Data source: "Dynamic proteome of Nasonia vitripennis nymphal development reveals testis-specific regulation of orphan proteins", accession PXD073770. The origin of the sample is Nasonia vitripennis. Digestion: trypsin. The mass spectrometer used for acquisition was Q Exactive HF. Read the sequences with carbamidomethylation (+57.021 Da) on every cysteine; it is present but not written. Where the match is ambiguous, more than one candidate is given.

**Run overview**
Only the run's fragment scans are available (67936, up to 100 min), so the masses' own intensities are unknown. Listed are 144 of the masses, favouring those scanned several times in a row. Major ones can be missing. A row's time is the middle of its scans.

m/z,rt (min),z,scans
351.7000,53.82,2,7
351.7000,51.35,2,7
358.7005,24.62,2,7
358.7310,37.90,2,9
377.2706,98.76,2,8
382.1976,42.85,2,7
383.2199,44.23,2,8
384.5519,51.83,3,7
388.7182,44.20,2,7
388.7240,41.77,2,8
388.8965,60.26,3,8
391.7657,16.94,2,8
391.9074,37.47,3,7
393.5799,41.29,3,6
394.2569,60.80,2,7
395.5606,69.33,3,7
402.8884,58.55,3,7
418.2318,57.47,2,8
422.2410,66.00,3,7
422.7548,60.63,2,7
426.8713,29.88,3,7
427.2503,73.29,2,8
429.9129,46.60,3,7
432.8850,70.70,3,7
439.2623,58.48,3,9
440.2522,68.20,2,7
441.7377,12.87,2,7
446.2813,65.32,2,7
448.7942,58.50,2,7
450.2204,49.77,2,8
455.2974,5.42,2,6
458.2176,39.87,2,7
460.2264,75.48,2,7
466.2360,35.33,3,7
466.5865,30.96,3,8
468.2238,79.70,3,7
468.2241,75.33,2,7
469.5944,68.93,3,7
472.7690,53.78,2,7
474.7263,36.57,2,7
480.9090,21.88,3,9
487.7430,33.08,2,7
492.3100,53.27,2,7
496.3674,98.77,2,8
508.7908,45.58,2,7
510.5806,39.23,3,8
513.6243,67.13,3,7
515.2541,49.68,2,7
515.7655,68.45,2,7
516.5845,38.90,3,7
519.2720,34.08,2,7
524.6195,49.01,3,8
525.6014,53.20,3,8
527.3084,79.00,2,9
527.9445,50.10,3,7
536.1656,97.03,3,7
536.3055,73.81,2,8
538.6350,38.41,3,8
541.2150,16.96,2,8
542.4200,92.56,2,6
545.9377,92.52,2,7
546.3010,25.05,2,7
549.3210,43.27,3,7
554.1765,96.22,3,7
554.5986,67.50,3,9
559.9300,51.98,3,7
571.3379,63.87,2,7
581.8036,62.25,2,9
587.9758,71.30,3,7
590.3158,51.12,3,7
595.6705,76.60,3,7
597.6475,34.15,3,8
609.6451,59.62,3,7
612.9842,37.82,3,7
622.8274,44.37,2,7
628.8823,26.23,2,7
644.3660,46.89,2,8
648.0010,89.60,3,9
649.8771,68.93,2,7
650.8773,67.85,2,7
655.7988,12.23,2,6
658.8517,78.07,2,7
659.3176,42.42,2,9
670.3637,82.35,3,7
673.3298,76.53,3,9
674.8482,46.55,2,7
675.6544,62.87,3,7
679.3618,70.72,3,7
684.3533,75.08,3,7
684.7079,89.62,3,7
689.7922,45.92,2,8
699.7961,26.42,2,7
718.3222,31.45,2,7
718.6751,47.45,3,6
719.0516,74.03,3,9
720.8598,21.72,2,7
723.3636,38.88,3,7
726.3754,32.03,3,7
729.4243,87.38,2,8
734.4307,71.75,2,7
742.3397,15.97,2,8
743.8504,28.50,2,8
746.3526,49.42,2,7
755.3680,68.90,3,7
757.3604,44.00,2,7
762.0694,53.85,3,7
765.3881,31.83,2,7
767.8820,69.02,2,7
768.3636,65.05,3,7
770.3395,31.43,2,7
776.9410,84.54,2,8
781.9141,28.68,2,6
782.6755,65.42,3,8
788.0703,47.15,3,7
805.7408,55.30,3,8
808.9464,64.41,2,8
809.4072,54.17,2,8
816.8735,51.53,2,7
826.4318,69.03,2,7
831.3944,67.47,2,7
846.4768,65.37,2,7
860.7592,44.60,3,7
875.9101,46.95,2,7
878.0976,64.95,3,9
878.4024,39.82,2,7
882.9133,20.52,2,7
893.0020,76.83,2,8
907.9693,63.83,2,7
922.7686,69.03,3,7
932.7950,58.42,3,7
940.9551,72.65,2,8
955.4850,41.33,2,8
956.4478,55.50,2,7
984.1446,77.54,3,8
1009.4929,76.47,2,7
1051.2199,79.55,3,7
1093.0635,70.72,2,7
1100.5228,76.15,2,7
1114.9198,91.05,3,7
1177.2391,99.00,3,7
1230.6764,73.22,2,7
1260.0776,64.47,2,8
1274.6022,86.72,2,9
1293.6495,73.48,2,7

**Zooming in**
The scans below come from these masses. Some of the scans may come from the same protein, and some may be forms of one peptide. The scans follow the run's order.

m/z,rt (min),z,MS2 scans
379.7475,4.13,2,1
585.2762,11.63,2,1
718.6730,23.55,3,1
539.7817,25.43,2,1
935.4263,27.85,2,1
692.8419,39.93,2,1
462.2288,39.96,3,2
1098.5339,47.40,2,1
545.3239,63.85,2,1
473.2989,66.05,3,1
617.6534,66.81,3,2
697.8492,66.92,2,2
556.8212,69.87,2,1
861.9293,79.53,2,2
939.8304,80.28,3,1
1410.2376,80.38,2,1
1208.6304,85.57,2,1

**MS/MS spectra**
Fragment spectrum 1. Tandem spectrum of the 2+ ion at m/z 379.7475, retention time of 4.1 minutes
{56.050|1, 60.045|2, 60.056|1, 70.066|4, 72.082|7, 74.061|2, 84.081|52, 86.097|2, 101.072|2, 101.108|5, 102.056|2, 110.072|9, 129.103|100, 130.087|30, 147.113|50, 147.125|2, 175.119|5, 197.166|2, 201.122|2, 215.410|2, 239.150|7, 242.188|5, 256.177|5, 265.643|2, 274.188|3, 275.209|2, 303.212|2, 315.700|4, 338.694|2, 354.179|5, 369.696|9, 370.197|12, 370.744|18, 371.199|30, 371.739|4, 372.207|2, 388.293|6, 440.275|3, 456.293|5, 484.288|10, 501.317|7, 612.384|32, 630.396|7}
Call: KAAAAAKK
Reliability: likely
Other possibilities: KAAKNVK, long shot
More than one sequence is compatible with the scan.
Fragment ions, taking the likeliest candidate: [(84.081, "imm K-17"), (101.108, "a1"), (129.103, "y1-18"), (130.087, "y1-17"), (147.113, "y1"), (275.209, "y2"), (315.700, "y7^2"), (370.744, "precursor-18^2"), (456.293, "a6"), (484.288, "b6"), (612.384, "b7"), (630.396, "y7")]

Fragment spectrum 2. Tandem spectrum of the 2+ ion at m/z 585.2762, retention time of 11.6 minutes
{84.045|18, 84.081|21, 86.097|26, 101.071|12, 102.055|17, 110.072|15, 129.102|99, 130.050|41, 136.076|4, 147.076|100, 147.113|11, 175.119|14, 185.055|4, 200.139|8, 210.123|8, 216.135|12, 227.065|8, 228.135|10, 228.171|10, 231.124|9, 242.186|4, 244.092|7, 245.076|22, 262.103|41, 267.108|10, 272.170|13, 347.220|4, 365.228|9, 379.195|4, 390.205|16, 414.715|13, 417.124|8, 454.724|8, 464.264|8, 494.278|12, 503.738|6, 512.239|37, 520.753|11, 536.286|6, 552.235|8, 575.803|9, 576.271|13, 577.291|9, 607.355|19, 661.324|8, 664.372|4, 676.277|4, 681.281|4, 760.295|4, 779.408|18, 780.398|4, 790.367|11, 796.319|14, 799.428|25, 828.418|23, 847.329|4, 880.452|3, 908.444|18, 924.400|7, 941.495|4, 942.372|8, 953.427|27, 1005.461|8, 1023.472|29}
Call: VKHELGDEDQ
Reliability: near certain
Fragment ions: [(84.045, "imm E-18"), (84.081, "imm K-17"), (86.097, "imm L/I"), (101.071, "imm Q"), (102.055, "imm E"), (110.072, "imm H"), (130.050, "y1-17"), (147.076, "y1"), (228.171, "b2"), (244.092, "y2-18"), (245.076, "y2-17"), (262.103, "y2"), (267.108, "HE internal"), (347.220, "b3-18"), (365.228, "b3"), (390.205, "b7^2"), (417.124, "GDED internal"), (454.724, "b8^2"), (494.278, "b4"), (512.239, "b9^2"), (576.271, "precursor-18^2"), (607.355, "b5"), (664.372, "b6"), (676.277, "y6"), (779.408, "b7"), (880.452, "a8"), (908.444, "b8"), (942.372, "y8"), (1005.461, "b9-18"), (1023.472, "b9")]

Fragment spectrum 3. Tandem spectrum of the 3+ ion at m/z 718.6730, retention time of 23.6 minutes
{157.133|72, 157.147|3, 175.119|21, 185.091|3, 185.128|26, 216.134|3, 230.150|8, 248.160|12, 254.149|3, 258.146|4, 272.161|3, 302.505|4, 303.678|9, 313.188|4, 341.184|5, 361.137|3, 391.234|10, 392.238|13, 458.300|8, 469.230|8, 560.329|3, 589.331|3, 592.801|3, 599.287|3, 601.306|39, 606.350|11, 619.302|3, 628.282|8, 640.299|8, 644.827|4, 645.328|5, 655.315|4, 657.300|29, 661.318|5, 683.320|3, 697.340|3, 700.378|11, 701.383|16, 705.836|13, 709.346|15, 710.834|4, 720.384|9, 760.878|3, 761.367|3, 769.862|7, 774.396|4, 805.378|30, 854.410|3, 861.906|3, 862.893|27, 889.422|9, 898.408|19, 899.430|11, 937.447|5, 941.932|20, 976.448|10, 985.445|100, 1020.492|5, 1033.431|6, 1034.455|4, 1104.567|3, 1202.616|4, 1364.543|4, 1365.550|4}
Call: AISSADAQTKEDSEDFRQR
Reliability: near certain
Fragment ions: [(157.133, "a2"), (175.119, "y1"), (185.128, "b2"), (230.150, "TK internal"), (254.149, "b3-18"), (258.146, "KE internal"), (272.161, "b3"), (303.678, "y4^2"), (341.184, "b4-18"), (361.137, "SSAD internal"), (469.230, "y7^2"), (606.350, "y4"), (655.315, "y10^2"), (657.300, "y17^3"), (705.836, "y11^2"), (769.862, "y12^2"), (805.378, "y13^2"), (862.893, "y14^2"), (889.422, "y15-18^2"), (898.408, "y15^2"), (937.447, "y7"), (941.932, "y16^2"), (976.448, "y17-18^2"), (985.445, "y17^2"), (1034.455, "y8-18")]

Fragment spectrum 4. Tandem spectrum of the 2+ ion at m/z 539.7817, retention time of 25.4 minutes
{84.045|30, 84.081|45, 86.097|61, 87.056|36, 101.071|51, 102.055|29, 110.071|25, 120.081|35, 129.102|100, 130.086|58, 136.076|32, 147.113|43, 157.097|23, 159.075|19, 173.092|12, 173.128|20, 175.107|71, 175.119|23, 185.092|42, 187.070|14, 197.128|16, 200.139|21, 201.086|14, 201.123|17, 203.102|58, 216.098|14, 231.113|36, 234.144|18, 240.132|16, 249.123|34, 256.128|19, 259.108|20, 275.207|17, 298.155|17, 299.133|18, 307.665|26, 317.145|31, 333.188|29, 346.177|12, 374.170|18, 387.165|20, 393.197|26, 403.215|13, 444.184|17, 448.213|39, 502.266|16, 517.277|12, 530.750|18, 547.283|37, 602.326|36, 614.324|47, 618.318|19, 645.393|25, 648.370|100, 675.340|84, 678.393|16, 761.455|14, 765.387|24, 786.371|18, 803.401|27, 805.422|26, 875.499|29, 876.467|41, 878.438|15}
Call: TTACGGALISK
Reliability: near certain
Fragment ions: [(84.081, "imm K-17"), (86.097, "imm L/I"), (129.102, "y1-18"), (130.086, "y1-17"), (147.113, "y1"), (175.107, "a2"), (185.092, "b2-18"), (203.102, "b2"), (234.144, "y2"), (256.128, "b3-18"), (403.215, "y8^2"), (645.393, "y7"), (805.422, "y8"), (876.467, "y9")]
Likely also present: EFQGAVDSAR (2+), giving y1 175.119, y3 333.188, y4 448.213, y5 547.283, y6 618.318, y7 675.340, y8 803.401

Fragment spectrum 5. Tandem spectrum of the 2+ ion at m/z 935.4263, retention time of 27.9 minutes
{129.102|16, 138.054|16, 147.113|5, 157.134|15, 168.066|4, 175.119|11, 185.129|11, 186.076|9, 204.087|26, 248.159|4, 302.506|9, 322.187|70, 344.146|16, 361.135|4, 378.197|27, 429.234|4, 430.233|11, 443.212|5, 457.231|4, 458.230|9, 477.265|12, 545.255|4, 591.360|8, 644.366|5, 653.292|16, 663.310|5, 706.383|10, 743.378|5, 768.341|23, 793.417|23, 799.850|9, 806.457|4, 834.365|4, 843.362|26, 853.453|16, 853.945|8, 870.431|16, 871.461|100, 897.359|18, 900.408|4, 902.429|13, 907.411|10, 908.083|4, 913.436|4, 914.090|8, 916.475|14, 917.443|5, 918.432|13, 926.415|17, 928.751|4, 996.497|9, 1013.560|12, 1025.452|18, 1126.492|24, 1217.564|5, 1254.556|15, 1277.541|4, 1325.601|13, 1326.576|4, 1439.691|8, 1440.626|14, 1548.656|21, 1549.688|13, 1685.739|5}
Relative to scan 3, the neutral mass is about 284.16 Da lighter. Shared peaks include scan 3's b2 and y1. Shifted by that mass, divided by the ion's charge: that scan's y4 to 322.187 (y2 here), y7 to 653.292 (y5 here), y13^2 to 663.310 (y11^2 here), y16^2 to 799.850 (y14^2 here), y17^2 to 843.362 (y15^2 here).
Call: AISSADAQTKEDSEDFR
Reliability: near certain
Fragment ions: [(157.134, "a2"), (175.119, "y1"), (185.129, "b2"), (322.187, "y2"), (361.135, "SSAD internal"), (430.233, "b5"), (545.255, "b6"), (653.292, "y5"), (663.310, "y11^2"), (799.850, "y14^2"), (834.365, "y15-18^2"), (843.362, "y15^2"), (897.359, "y7"), (926.415, "precursor-18^2"), (1025.452, "y8"), (1126.492, "y9"), (1217.564, "b12"), (1254.556, "y10"), (1325.601, "y11"), (1440.626, "y12"), (1548.656, "b15"), (1685.739, "y15")]

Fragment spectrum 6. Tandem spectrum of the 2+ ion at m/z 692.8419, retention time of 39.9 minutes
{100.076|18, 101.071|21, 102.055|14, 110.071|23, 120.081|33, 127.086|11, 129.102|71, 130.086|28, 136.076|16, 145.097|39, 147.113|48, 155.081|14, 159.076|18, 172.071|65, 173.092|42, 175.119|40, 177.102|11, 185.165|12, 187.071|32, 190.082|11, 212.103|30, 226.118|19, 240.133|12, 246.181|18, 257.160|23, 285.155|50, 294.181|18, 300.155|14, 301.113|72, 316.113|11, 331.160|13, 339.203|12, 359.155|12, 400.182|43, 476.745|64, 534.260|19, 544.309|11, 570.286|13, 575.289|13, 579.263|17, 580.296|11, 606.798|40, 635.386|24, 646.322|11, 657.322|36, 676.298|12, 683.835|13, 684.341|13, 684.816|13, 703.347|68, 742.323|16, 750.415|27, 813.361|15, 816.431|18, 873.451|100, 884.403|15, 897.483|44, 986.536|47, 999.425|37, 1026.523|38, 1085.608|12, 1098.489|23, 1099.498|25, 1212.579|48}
Call: ATGEEFDFNKVK
Reliability: near certain
Fragment ions: [(102.055, "imm E"), (120.081, "imm F"), (129.102, "y1-18"), (130.086, "y1-17"), (145.097, "a2"), (147.113, "y1"), (155.081, "b2-18"), (173.092, "b2"), (212.103, "b3-18"), (246.181, "y2"), (316.113, "GEE internal"), (331.160, "a4"), (359.155, "b4"), (606.798, "y10^2"), (635.386, "y5"), (657.322, "y11^2"), (683.835, "precursor-18^2"), (684.341, "precursor-18^2+i"), (750.415, "y6"), (897.483, "y7"), (1026.523, "y8"), (1212.579, "y10")]
Likely also present: DGQVIGIGAGQQSR (2+), giving y1 175.119, b3 301.113, b4 400.182, b6 570.286, y5 575.289, y6 646.322, y7 703.347, y8 816.431, y9 873.451, y10 986.536, y11 1085.608

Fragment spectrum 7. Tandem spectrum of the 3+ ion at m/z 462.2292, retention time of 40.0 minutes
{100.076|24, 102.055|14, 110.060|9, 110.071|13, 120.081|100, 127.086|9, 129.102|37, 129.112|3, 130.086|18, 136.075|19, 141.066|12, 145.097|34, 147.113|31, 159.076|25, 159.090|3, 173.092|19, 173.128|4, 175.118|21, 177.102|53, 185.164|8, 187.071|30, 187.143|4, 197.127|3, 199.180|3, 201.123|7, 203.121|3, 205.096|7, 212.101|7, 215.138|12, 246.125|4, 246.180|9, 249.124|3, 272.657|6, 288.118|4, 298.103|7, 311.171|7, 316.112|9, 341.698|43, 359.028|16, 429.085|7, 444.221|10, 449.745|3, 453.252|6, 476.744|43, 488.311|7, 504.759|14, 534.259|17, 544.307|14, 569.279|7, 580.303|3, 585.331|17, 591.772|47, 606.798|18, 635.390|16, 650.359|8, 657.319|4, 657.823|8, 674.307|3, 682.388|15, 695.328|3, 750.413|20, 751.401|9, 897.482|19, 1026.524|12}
Same neutral mass as scan 6, in a different charge state and at about the same time. Recurring here: scan 6's y1, y2, y5, y6, y7, y8, y10^2 and y11^2.
Call: ATGEEFDFNKVK
Reliability: near certain
Fragment ions: [(102.055, "imm E"), (120.081, "imm F"), (129.102, "y1-18"), (130.086, "y1-17"), (145.097, "a2"), (147.113, "y1"), (173.092, "b2"), (212.101, "b3-18"), (246.180, "y2"), (288.118, "TGE internal"), (298.103, "GEE-18 internal"), (316.112, "GEE internal"), (504.759, "y8-18^2"), (569.279, "y9-18^2"), (606.798, "y10^2"), (635.390, "y5"), (657.319, "y11^2"), (750.413, "y6"), (897.482, "y7"), (1026.524, "y8")]

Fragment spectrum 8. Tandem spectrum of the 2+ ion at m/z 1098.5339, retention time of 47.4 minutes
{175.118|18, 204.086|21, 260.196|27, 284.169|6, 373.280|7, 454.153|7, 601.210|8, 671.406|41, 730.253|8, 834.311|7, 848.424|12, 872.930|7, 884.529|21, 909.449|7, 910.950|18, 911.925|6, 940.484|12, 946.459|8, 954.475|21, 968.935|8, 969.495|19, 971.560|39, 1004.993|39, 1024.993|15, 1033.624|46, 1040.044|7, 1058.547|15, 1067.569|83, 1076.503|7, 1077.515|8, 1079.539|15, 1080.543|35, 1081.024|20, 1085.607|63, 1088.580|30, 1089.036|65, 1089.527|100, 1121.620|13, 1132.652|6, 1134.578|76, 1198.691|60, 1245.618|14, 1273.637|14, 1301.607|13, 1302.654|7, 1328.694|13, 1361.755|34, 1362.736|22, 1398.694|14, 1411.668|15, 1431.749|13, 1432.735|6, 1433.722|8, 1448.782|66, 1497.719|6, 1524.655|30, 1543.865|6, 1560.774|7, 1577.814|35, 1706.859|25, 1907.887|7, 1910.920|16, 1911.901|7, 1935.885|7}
Call: GETSNEESYLNSGRPSNLLK selected as M+1
Reliability: near certain
Fragment ions: [(260.196, "y2"), (373.280, "y3"), (601.210, "b6-17"), (671.406, "y6"), (730.253, "b7-17"), (834.311, "b8"), (884.529, "y8"), (910.950, "y16^2"), (954.475, "y17^2"), (971.560, "y9"), (1004.993, "y18^2"), (1085.607, "y10"), (1089.036, "precursor-18^2"), (1089.527, "precursor-17^2"), (1198.691, "y11"), (1361.755, "y12"), (1431.749, "y13-17"), (1448.782, "y13"), (1524.655, "b14"), (1577.814, "y14"), (1706.859, "y15"), (1935.885, "b18")]

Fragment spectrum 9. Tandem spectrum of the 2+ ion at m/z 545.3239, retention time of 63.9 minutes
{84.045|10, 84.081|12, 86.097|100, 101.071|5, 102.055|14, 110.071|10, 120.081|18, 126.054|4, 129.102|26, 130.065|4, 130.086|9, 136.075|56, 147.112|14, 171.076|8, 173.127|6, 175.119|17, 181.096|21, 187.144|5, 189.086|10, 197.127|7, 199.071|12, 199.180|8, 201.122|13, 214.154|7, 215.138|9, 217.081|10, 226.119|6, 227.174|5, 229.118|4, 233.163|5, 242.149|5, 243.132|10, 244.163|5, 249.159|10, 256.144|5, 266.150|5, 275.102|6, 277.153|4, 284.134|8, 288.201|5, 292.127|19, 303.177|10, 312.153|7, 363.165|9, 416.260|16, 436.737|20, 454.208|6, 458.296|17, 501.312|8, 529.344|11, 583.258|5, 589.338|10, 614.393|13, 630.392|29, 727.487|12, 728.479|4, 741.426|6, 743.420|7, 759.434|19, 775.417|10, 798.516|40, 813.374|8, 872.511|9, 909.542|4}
Call: no peptide assigned

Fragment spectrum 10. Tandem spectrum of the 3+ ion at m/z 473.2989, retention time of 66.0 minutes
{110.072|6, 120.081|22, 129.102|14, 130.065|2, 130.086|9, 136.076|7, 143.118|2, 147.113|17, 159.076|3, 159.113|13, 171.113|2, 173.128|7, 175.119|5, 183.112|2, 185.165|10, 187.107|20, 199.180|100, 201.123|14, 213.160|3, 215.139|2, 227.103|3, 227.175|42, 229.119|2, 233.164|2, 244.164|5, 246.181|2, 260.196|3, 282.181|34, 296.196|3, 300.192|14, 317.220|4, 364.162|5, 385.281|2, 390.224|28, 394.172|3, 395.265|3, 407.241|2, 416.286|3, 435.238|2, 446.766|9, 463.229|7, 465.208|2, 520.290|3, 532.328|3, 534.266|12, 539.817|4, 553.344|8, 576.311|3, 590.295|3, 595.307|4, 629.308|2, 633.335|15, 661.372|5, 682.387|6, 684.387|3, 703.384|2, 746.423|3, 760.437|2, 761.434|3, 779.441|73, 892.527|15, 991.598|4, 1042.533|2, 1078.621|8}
Call: LLLSVLPEHVAVK
Reliability: near certain
Fragment ions: [(110.072, "imm H"), (129.102, "y1-18"), (130.086, "y1-17"), (143.118, "VA-28 internal"), (147.113, "y1"), (159.113, "y3^2"), (171.113, "VA internal"), (173.128, "LS-28 internal"), (183.112, "LS-18 internal"), (185.165, "VL-28 internal"), (187.107, "SV internal"), (199.180, "a2"), (201.123, "LS internal"), (213.160, "VL internal"), (227.103, "PE internal"), (227.175, "b2"), (246.181, "y2"), (300.192, "y3-17"), (317.220, "y3"), (364.162, "PEH internal"), (390.224, "y7^2"), (407.241, "HVAV internal"), (416.286, "y4"), (446.766, "y8^2"), (463.229, "PEHV internal"), (534.266, "PEHVA internal"), (539.817, "y10^2"), (553.344, "y5"), (633.335, "PEHVAV internal"), (682.387, "y6"), (761.434, "y7-18"), (779.441, "y7"), (892.527, "y8"), (991.598, "y9"), (1078.621, "y10")]

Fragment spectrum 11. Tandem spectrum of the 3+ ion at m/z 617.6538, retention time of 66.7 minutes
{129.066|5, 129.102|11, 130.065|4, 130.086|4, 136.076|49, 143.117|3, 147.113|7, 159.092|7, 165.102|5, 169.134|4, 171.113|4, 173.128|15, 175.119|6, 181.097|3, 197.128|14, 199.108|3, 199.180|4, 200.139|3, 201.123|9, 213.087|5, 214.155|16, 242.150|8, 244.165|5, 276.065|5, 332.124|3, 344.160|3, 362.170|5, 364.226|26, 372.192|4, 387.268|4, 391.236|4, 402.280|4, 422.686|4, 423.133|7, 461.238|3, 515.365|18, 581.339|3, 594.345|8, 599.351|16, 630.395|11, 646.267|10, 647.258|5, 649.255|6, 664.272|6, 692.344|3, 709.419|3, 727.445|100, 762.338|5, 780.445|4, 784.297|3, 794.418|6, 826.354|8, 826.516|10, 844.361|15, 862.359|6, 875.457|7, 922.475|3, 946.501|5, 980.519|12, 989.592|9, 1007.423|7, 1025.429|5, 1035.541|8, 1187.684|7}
Call: QIFCDPTYVPDLVRK
Reliability: near certain
Fragment ions: [(129.102, "y1-18"), (130.086, "y1-17"), (136.076, "imm Y"), (147.113, "y1"), (169.134, "VP-28 internal"), (171.113, "PT-28 internal"), (181.097, "PT-18 internal"), (197.128, "VP internal"), (199.108, "PT internal"), (213.087, "DP internal"), (214.155, "a2"), (242.150, "b2"), (276.065, "CD internal"), (344.160, "PTY-18 internal"), (362.170, "PTY internal"), (364.226, "y6^2"), (372.192, "b3-17"), (402.280, "y3"), (423.133, "FCD internal"), (461.238, "PTYV internal"), (515.365, "y4"), (581.339, "PDLVR internal"), (594.345, "y10^2"), (630.395, "y5"), (646.267, "b5-18"), (647.258, "b5-17"), (664.272, "b5"), (727.445, "y6"), (826.516, "y7"), (844.361, "b7-18"), (989.592, "y8"), (1007.423, "b8-18"), (1025.429, "b8"), (1187.684, "y10")]

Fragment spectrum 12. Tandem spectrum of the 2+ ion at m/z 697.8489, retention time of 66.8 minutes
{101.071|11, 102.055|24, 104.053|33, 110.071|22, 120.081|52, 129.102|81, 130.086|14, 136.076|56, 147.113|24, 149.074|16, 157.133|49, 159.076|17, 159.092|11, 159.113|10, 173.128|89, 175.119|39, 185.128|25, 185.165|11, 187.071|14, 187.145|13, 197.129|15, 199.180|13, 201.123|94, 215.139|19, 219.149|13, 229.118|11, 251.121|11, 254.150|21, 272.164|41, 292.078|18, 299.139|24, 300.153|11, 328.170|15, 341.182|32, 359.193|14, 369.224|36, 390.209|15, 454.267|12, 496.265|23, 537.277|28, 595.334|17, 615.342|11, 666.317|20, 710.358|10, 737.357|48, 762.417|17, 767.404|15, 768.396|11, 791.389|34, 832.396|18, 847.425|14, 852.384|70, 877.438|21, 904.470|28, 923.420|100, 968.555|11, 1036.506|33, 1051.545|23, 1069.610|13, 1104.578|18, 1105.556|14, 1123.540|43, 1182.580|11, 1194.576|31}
Call: SLASLADAEFSQR
Reliability: near certain
Fragment ions: [(101.071, "imm Q"), (102.055, "imm E"), (120.081, "imm F"), (157.133, "LA-28 internal"), (159.076, "AS internal"), (173.128, "a2"), (175.119, "y1"), (185.128, "LA internal"), (187.071, "AD internal"), (201.123, "b2"), (254.150, "b3-18"), (300.153, "LAD internal"), (341.182, "b4-18"), (359.193, "b4"), (390.209, "y3"), (454.267, "b5-18"), (537.277, "y4"), (666.317, "y5"), (737.357, "y6"), (852.384, "y7"), (923.420, "y8"), (1036.506, "y9"), (1123.540, "y10"), (1194.576, "y11")]

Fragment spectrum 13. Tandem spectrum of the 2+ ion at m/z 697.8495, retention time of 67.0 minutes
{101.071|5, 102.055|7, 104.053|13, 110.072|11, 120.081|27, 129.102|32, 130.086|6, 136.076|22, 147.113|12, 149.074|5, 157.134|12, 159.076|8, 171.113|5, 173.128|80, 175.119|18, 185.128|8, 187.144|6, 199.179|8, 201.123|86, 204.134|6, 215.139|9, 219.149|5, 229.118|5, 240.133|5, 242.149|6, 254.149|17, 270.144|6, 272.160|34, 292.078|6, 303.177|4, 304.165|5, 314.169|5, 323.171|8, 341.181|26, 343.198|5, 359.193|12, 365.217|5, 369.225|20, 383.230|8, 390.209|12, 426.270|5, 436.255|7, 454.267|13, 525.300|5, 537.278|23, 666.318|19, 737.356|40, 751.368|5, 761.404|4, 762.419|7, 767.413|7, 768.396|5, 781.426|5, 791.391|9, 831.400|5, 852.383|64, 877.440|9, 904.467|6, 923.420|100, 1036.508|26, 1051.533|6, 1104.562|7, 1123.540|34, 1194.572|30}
The same precursor as scan 12 and at about the same time. The peaks in common include that scan's y4, y5, y6, y7, y8, y9, y10 and y11.
Call: SLASLADAEFSQR
Reliability: near certain
Fragment ions: [(101.071, "imm Q"), (102.055, "imm E"), (120.081, "imm F"), (157.134, "LA-28 internal"), (159.076, "AS internal"), (173.128, "a2"), (175.119, "y1"), (185.128, "LA internal"), (201.123, "b2"), (254.149, "b3-18"), (272.160, "b3"), (303.177, "y2"), (341.181, "b4-18"), (343.198, "ASLA internal"), (359.193, "b4"), (390.209, "y3"), (454.267, "b5-18"), (525.300, "b6-18"), (537.278, "y4"), (666.318, "y5"), (737.356, "y6"), (852.383, "y7"), (923.420, "y8"), (1036.508, "y9"), (1123.540, "y10"), (1194.572, "y11")]

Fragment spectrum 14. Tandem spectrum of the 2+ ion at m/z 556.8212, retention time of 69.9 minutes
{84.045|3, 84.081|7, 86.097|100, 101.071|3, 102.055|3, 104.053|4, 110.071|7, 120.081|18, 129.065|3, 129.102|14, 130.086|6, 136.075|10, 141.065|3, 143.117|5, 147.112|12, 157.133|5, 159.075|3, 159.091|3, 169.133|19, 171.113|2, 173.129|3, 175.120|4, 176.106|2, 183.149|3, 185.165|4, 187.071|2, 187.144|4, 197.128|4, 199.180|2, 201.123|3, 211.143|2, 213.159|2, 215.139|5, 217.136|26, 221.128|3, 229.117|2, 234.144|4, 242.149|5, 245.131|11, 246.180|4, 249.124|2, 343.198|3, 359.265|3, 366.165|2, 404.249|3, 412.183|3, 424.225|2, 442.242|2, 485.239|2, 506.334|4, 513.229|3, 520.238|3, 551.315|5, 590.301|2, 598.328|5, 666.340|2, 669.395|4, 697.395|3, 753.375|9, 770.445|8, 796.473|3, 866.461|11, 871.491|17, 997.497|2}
Call: AGITTYFIVK
Reliability: near certain
Fragment ions: [(84.081, "imm K-17"), (86.097, "imm L/I"), (101.071, "a2"), (120.081, "imm F"), (129.065, "b2"), (129.102, "y1-18"), (130.086, "y1-17"), (136.075, "imm Y"), (143.117, "GI-28 internal"), (147.112, "y1"), (171.113, "GI internal"), (185.165, "IV-28 internal"), (187.144, "IT-28 internal"), (197.128, "IT-18 internal"), (213.159, "IV internal"), (215.139, "IT internal"), (242.149, "b3"), (246.180, "y2"), (343.198, "b4"), (359.265, "y3"), (366.165, "TTY internal"), (412.183, "TYF internal"), (424.225, "YFI internal"), (506.334, "y4"), (669.395, "y5"), (770.445, "y6"), (871.491, "y7")]

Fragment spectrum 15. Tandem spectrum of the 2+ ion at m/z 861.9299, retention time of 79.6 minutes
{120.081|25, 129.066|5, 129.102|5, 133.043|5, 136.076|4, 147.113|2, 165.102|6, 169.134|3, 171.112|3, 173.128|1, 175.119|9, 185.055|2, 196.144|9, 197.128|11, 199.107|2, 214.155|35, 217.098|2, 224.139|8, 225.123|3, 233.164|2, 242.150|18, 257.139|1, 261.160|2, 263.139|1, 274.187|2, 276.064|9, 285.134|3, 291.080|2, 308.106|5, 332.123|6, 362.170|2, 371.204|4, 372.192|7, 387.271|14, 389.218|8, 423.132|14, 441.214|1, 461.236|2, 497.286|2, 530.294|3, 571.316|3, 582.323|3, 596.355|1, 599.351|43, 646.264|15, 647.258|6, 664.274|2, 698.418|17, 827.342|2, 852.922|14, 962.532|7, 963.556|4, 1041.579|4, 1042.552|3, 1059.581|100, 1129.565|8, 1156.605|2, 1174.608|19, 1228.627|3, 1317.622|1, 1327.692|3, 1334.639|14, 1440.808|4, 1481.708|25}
Compared with scan 11, this peptide measures about 128.09 Da lighter. Shared peaks include scan 11's b2 and b5. Moved by the same mass: that scan's y3 to 274.187 (y2 here), y4 to 387.271 (y3 here), y6 to 599.351 (y5 here), y7 to 698.418 (y6 here), y10 to 1059.581 (y9 here).
Call: QIFCDPTYVPDLVR
Reliability: near certain
Fragment ions: [(120.081, "imm F"), (133.043, "imm C(cam)"), (136.076, "imm Y"), (169.134, "VP-28 internal"), (171.112, "PT-28 internal"), (175.119, "y1"), (197.128, "VP internal"), (199.107, "PT internal"), (214.155, "a2"), (224.139, "b2-18"), (225.123, "b2-17"), (233.164, "IF-28 internal"), (242.150, "b2"), (261.160, "IF internal"), (263.139, "YV internal"), (274.187, "y2"), (276.064, "CD internal"), (308.106, "FC internal"), (362.170, "PTY internal"), (371.204, "b3-18"), (372.192, "b3-17"), (387.271, "y3"), (389.218, "b3"), (423.132, "FCD internal"), (461.236, "PTYV internal"), (530.294, "y9^2"), (582.323, "y5-17"), (599.351, "y5"), (646.264, "b5-18"), (664.274, "b5"), (698.418, "y6"), (852.922, "precursor-18^2"), (962.532, "y8"), (1041.579, "y9-18"), (1042.552, "y9-17"), (1059.581, "y9"), (1156.605, "y10-18"), (1174.608, "y10"), (1317.622, "y11-17"), (1334.639, "y11"), (1481.708, "y12")]

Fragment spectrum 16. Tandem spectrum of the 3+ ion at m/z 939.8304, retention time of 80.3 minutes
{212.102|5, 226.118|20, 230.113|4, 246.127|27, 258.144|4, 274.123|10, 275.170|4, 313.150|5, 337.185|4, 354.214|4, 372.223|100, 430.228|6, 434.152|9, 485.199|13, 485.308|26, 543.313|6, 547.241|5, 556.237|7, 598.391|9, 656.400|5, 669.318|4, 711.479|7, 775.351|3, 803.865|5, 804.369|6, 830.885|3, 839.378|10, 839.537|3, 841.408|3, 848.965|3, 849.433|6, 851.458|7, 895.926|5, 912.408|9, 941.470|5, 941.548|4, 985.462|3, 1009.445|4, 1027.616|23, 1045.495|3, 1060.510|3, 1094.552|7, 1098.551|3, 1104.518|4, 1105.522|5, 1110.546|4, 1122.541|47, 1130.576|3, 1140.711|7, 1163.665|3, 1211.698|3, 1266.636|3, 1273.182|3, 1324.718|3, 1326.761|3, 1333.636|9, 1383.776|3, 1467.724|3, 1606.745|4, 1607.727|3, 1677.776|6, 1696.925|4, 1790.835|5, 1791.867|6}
Call: CICLLDHPIPNTGDALSTQIIIPQK
Reliability: near certain
Fragment ions: [(212.102, "PN internal"), (226.118, "PQ internal"), (230.113, "TQ internal"), (246.127, "a2"), (258.144, "y2-17"), (274.123, "b2"), (275.170, "y2"), (313.150, "PNT internal"), (354.214, "y3-18"), (372.223, "y3"), (430.228, "LSTQ internal"), (434.152, "b3"), (485.199, "PNTGD internal"), (485.308, "y4"), (547.241, "b4"), (556.237, "PNTGDA internal"), (598.391, "y5"), (711.479, "y6"), (775.351, "b6"), (803.865, "b14^2"), (804.369, "b14^2+i"), (830.885, "b15-17^2"), (839.378, "b15^2"), (839.537, "y7"), (895.926, "b16^2"), (912.408, "b7"), (1009.445, "b8"), (1027.616, "y9"), (1045.495, "b19-17^2"), (1094.552, "a9"), (1104.518, "b9-18"), (1105.522, "b9-18+i"), (1110.546, "b20^2"), (1122.541, "b9"), (1140.711, "y10"), (1326.761, "y12"), (1333.636, "b11"), (1383.776, "y13"), (1606.745, "b14"), (1677.776, "b15"), (1790.835, "b16")]

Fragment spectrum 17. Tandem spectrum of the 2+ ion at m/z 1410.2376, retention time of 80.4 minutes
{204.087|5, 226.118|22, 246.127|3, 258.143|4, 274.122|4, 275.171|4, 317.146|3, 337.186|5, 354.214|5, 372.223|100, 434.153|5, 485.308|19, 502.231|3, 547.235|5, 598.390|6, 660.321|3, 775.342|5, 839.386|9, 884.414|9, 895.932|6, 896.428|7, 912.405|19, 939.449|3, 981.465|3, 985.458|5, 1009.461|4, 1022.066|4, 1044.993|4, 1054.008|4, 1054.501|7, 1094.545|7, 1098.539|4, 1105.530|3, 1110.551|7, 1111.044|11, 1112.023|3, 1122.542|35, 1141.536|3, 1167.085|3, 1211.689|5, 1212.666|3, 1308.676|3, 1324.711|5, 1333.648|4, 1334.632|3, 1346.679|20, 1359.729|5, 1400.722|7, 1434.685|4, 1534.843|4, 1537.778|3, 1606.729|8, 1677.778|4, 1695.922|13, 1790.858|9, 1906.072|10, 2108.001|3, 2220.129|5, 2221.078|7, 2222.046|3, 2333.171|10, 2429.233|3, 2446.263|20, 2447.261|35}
Call: CICLLDHPIPNTGDALSTQIIIPQK selected as M+2
Reliability: near certain
Fragment ions: [(226.118, "PQ internal"), (246.127, "a2"), (258.143, "y2-17"), (274.122, "b2"), (275.171, "y2"), (317.146, "STQ internal"), (354.214, "y3-18"), (372.223, "y3"), (434.153, "b3"), (485.308, "y4"), (502.231, "CLLD internal"), (547.235, "b4"), (598.390, "y5"), (660.321, "b5"), (775.342, "b6"), (839.386, "b15^2"), (884.414, "a7"), (895.932, "b16^2"), (896.428, "b16^2+i"), (912.405, "b7"), (939.449, "b17^2"), (981.465, "b18-17^2"), (1009.461, "b8"), (1022.066, "y19^2"), (1044.993, "b19-18^2"), (1054.008, "b19^2"), (1054.501, "b19^2+i"), (1094.545, "a9"), (1110.551, "b20^2"), (1111.044, "b20^2+i"), (1122.542, "b9"), (1167.085, "b21^2"), (1333.648, "b11"), (1400.722, "precursor-17^2"), (1434.685, "b12"), (1606.729, "b14"), (1677.778, "b15"), (1695.922, "y16"), (1790.858, "b16"), (1906.072, "y18"), (2333.171, "b21"), (2429.233, "b22-17"), (2446.263, "b22"), (2447.261, "b22+i")]

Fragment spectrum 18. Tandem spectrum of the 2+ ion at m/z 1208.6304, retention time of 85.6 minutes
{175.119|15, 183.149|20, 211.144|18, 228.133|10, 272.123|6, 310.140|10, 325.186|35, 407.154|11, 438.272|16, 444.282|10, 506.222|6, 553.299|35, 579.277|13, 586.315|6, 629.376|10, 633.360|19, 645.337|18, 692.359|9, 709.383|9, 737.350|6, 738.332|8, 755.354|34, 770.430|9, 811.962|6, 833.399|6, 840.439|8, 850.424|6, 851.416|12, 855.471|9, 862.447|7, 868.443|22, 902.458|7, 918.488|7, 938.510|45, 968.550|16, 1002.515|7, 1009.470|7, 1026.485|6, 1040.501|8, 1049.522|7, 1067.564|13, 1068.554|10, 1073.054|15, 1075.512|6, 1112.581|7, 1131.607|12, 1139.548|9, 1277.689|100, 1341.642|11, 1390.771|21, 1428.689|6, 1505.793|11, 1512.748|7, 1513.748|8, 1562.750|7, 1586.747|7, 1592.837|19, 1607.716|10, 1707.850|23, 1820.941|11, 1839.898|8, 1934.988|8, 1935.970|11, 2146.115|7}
Call: DGVPLNLDSDLPIEPAHPIIYQ
Reliability: very likely
Fragment ions: [(183.149, "PL-28 internal"), (211.144, "PL internal"), (228.133, "LN internal"), (272.123, "b3"), (310.140, "y2"), (325.186, "PLN internal"), (438.272, "PLNL internal"), (553.299, "PLNLD internal"), (579.277, "b6-17"), (629.376, "PAHPII internal"), (633.360, "y5"), (645.337, "PIEPAH internal"), (692.359, "b7-17"), (709.383, "b7"), (770.430, "y6"), (902.458, "y16-17^2"), (938.510, "y8"), (1026.485, "b10"), (1049.522, "y9-18"), (1067.564, "y9"), (1073.054, "y19^2"), (1139.548, "b11"), (1277.689, "y11"), (1390.771, "y12"), (1505.793, "y13"), (1592.837, "y14"), (1707.850, "y15"), (1820.941, "y16"), (1934.988, "y17")]

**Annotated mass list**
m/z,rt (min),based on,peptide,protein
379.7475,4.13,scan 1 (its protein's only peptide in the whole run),KAAAAAKK (uncertain),"H15 domain-containing protein (A0A7M7Q2R6), if the peptide is right (rests on one peptide)"
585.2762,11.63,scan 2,VKHELGDEDQ,Rab GDP dissociation inhibitor (A0A7M7Q2W4)
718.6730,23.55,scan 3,AISSADAQTKEDSEDFRQR,Adenylate cyclase type 3 (A0A7M7M7S5)
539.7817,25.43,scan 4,TTACGGALISK,CLIP domain-containing serine protease (A0A7M6UD36)
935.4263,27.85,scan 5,AISSADAQTKEDSEDFR,Adenylate cyclase type 3 (A0A7M7M7S5)
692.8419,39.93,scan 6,ATGEEFDFNKVK,Rab GDP dissociation inhibitor (A0A7M7Q2W4)
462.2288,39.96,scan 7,ATGEEFDFNKVK,Rab GDP dissociation inhibitor (A0A7M7Q2W4)
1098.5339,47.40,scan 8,GETSNEESYLNSGRPSNLLK selected as M+1,Adenylate cyclase type 3 (A0A7M7M7S5)
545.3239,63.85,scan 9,unknown,-
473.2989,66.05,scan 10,LLLSVLPEHVAVK,Adenylate cyclase type 3 (A0A7M7M7S5)
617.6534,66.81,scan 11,QIFCDPTYVPDLVRK,Rab GDP dissociation inhibitor (A0A7M7Q2W4)
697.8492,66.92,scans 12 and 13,SLASLADAEFSQR,Adenylate cyclase type 3 (A0A7M7M7S5)
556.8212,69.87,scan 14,AGITTYFIVK,Adenylate cyclase type 3 (A0A7M7M7S5)
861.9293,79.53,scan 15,QIFCDPTYVPDLVR,Rab GDP dissociation inhibitor (A0A7M7Q2W4)
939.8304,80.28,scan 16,CICLLDHPIPNTGDALSTQIIIPQK,Rab GDP dissociation inhibitor (A0A7M7Q2W4)
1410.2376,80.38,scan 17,CICLLDHPIPNTGDALSTQIIIPQK selected as M+2,Rab GDP dissociation inhibitor (A0A7M7Q2W4)
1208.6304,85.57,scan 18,DGVPLNLDSDLPIEPAHPIIYQ,Adenylate cyclase type 3 (A0A7M7M7S5)

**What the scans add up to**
- Scans 2, 6, 7, 11, 15, 16 and 17: 5 peptides of Rab GDP dissociation inhibitor (A0A7M7Q2W4). These scans cover residues 278-292, 299-323 and 423-442 of its 442 residues.
- Scans 3, 5, 8, 10, 12, 13, 14 and 18: 7 peptides of Adenylate cyclase type 3 (100122644, A0A7M7M7S5). These scans cover residues 6-25, 235-247, 438-447, 459-490 and 973-994 of its 994 residues.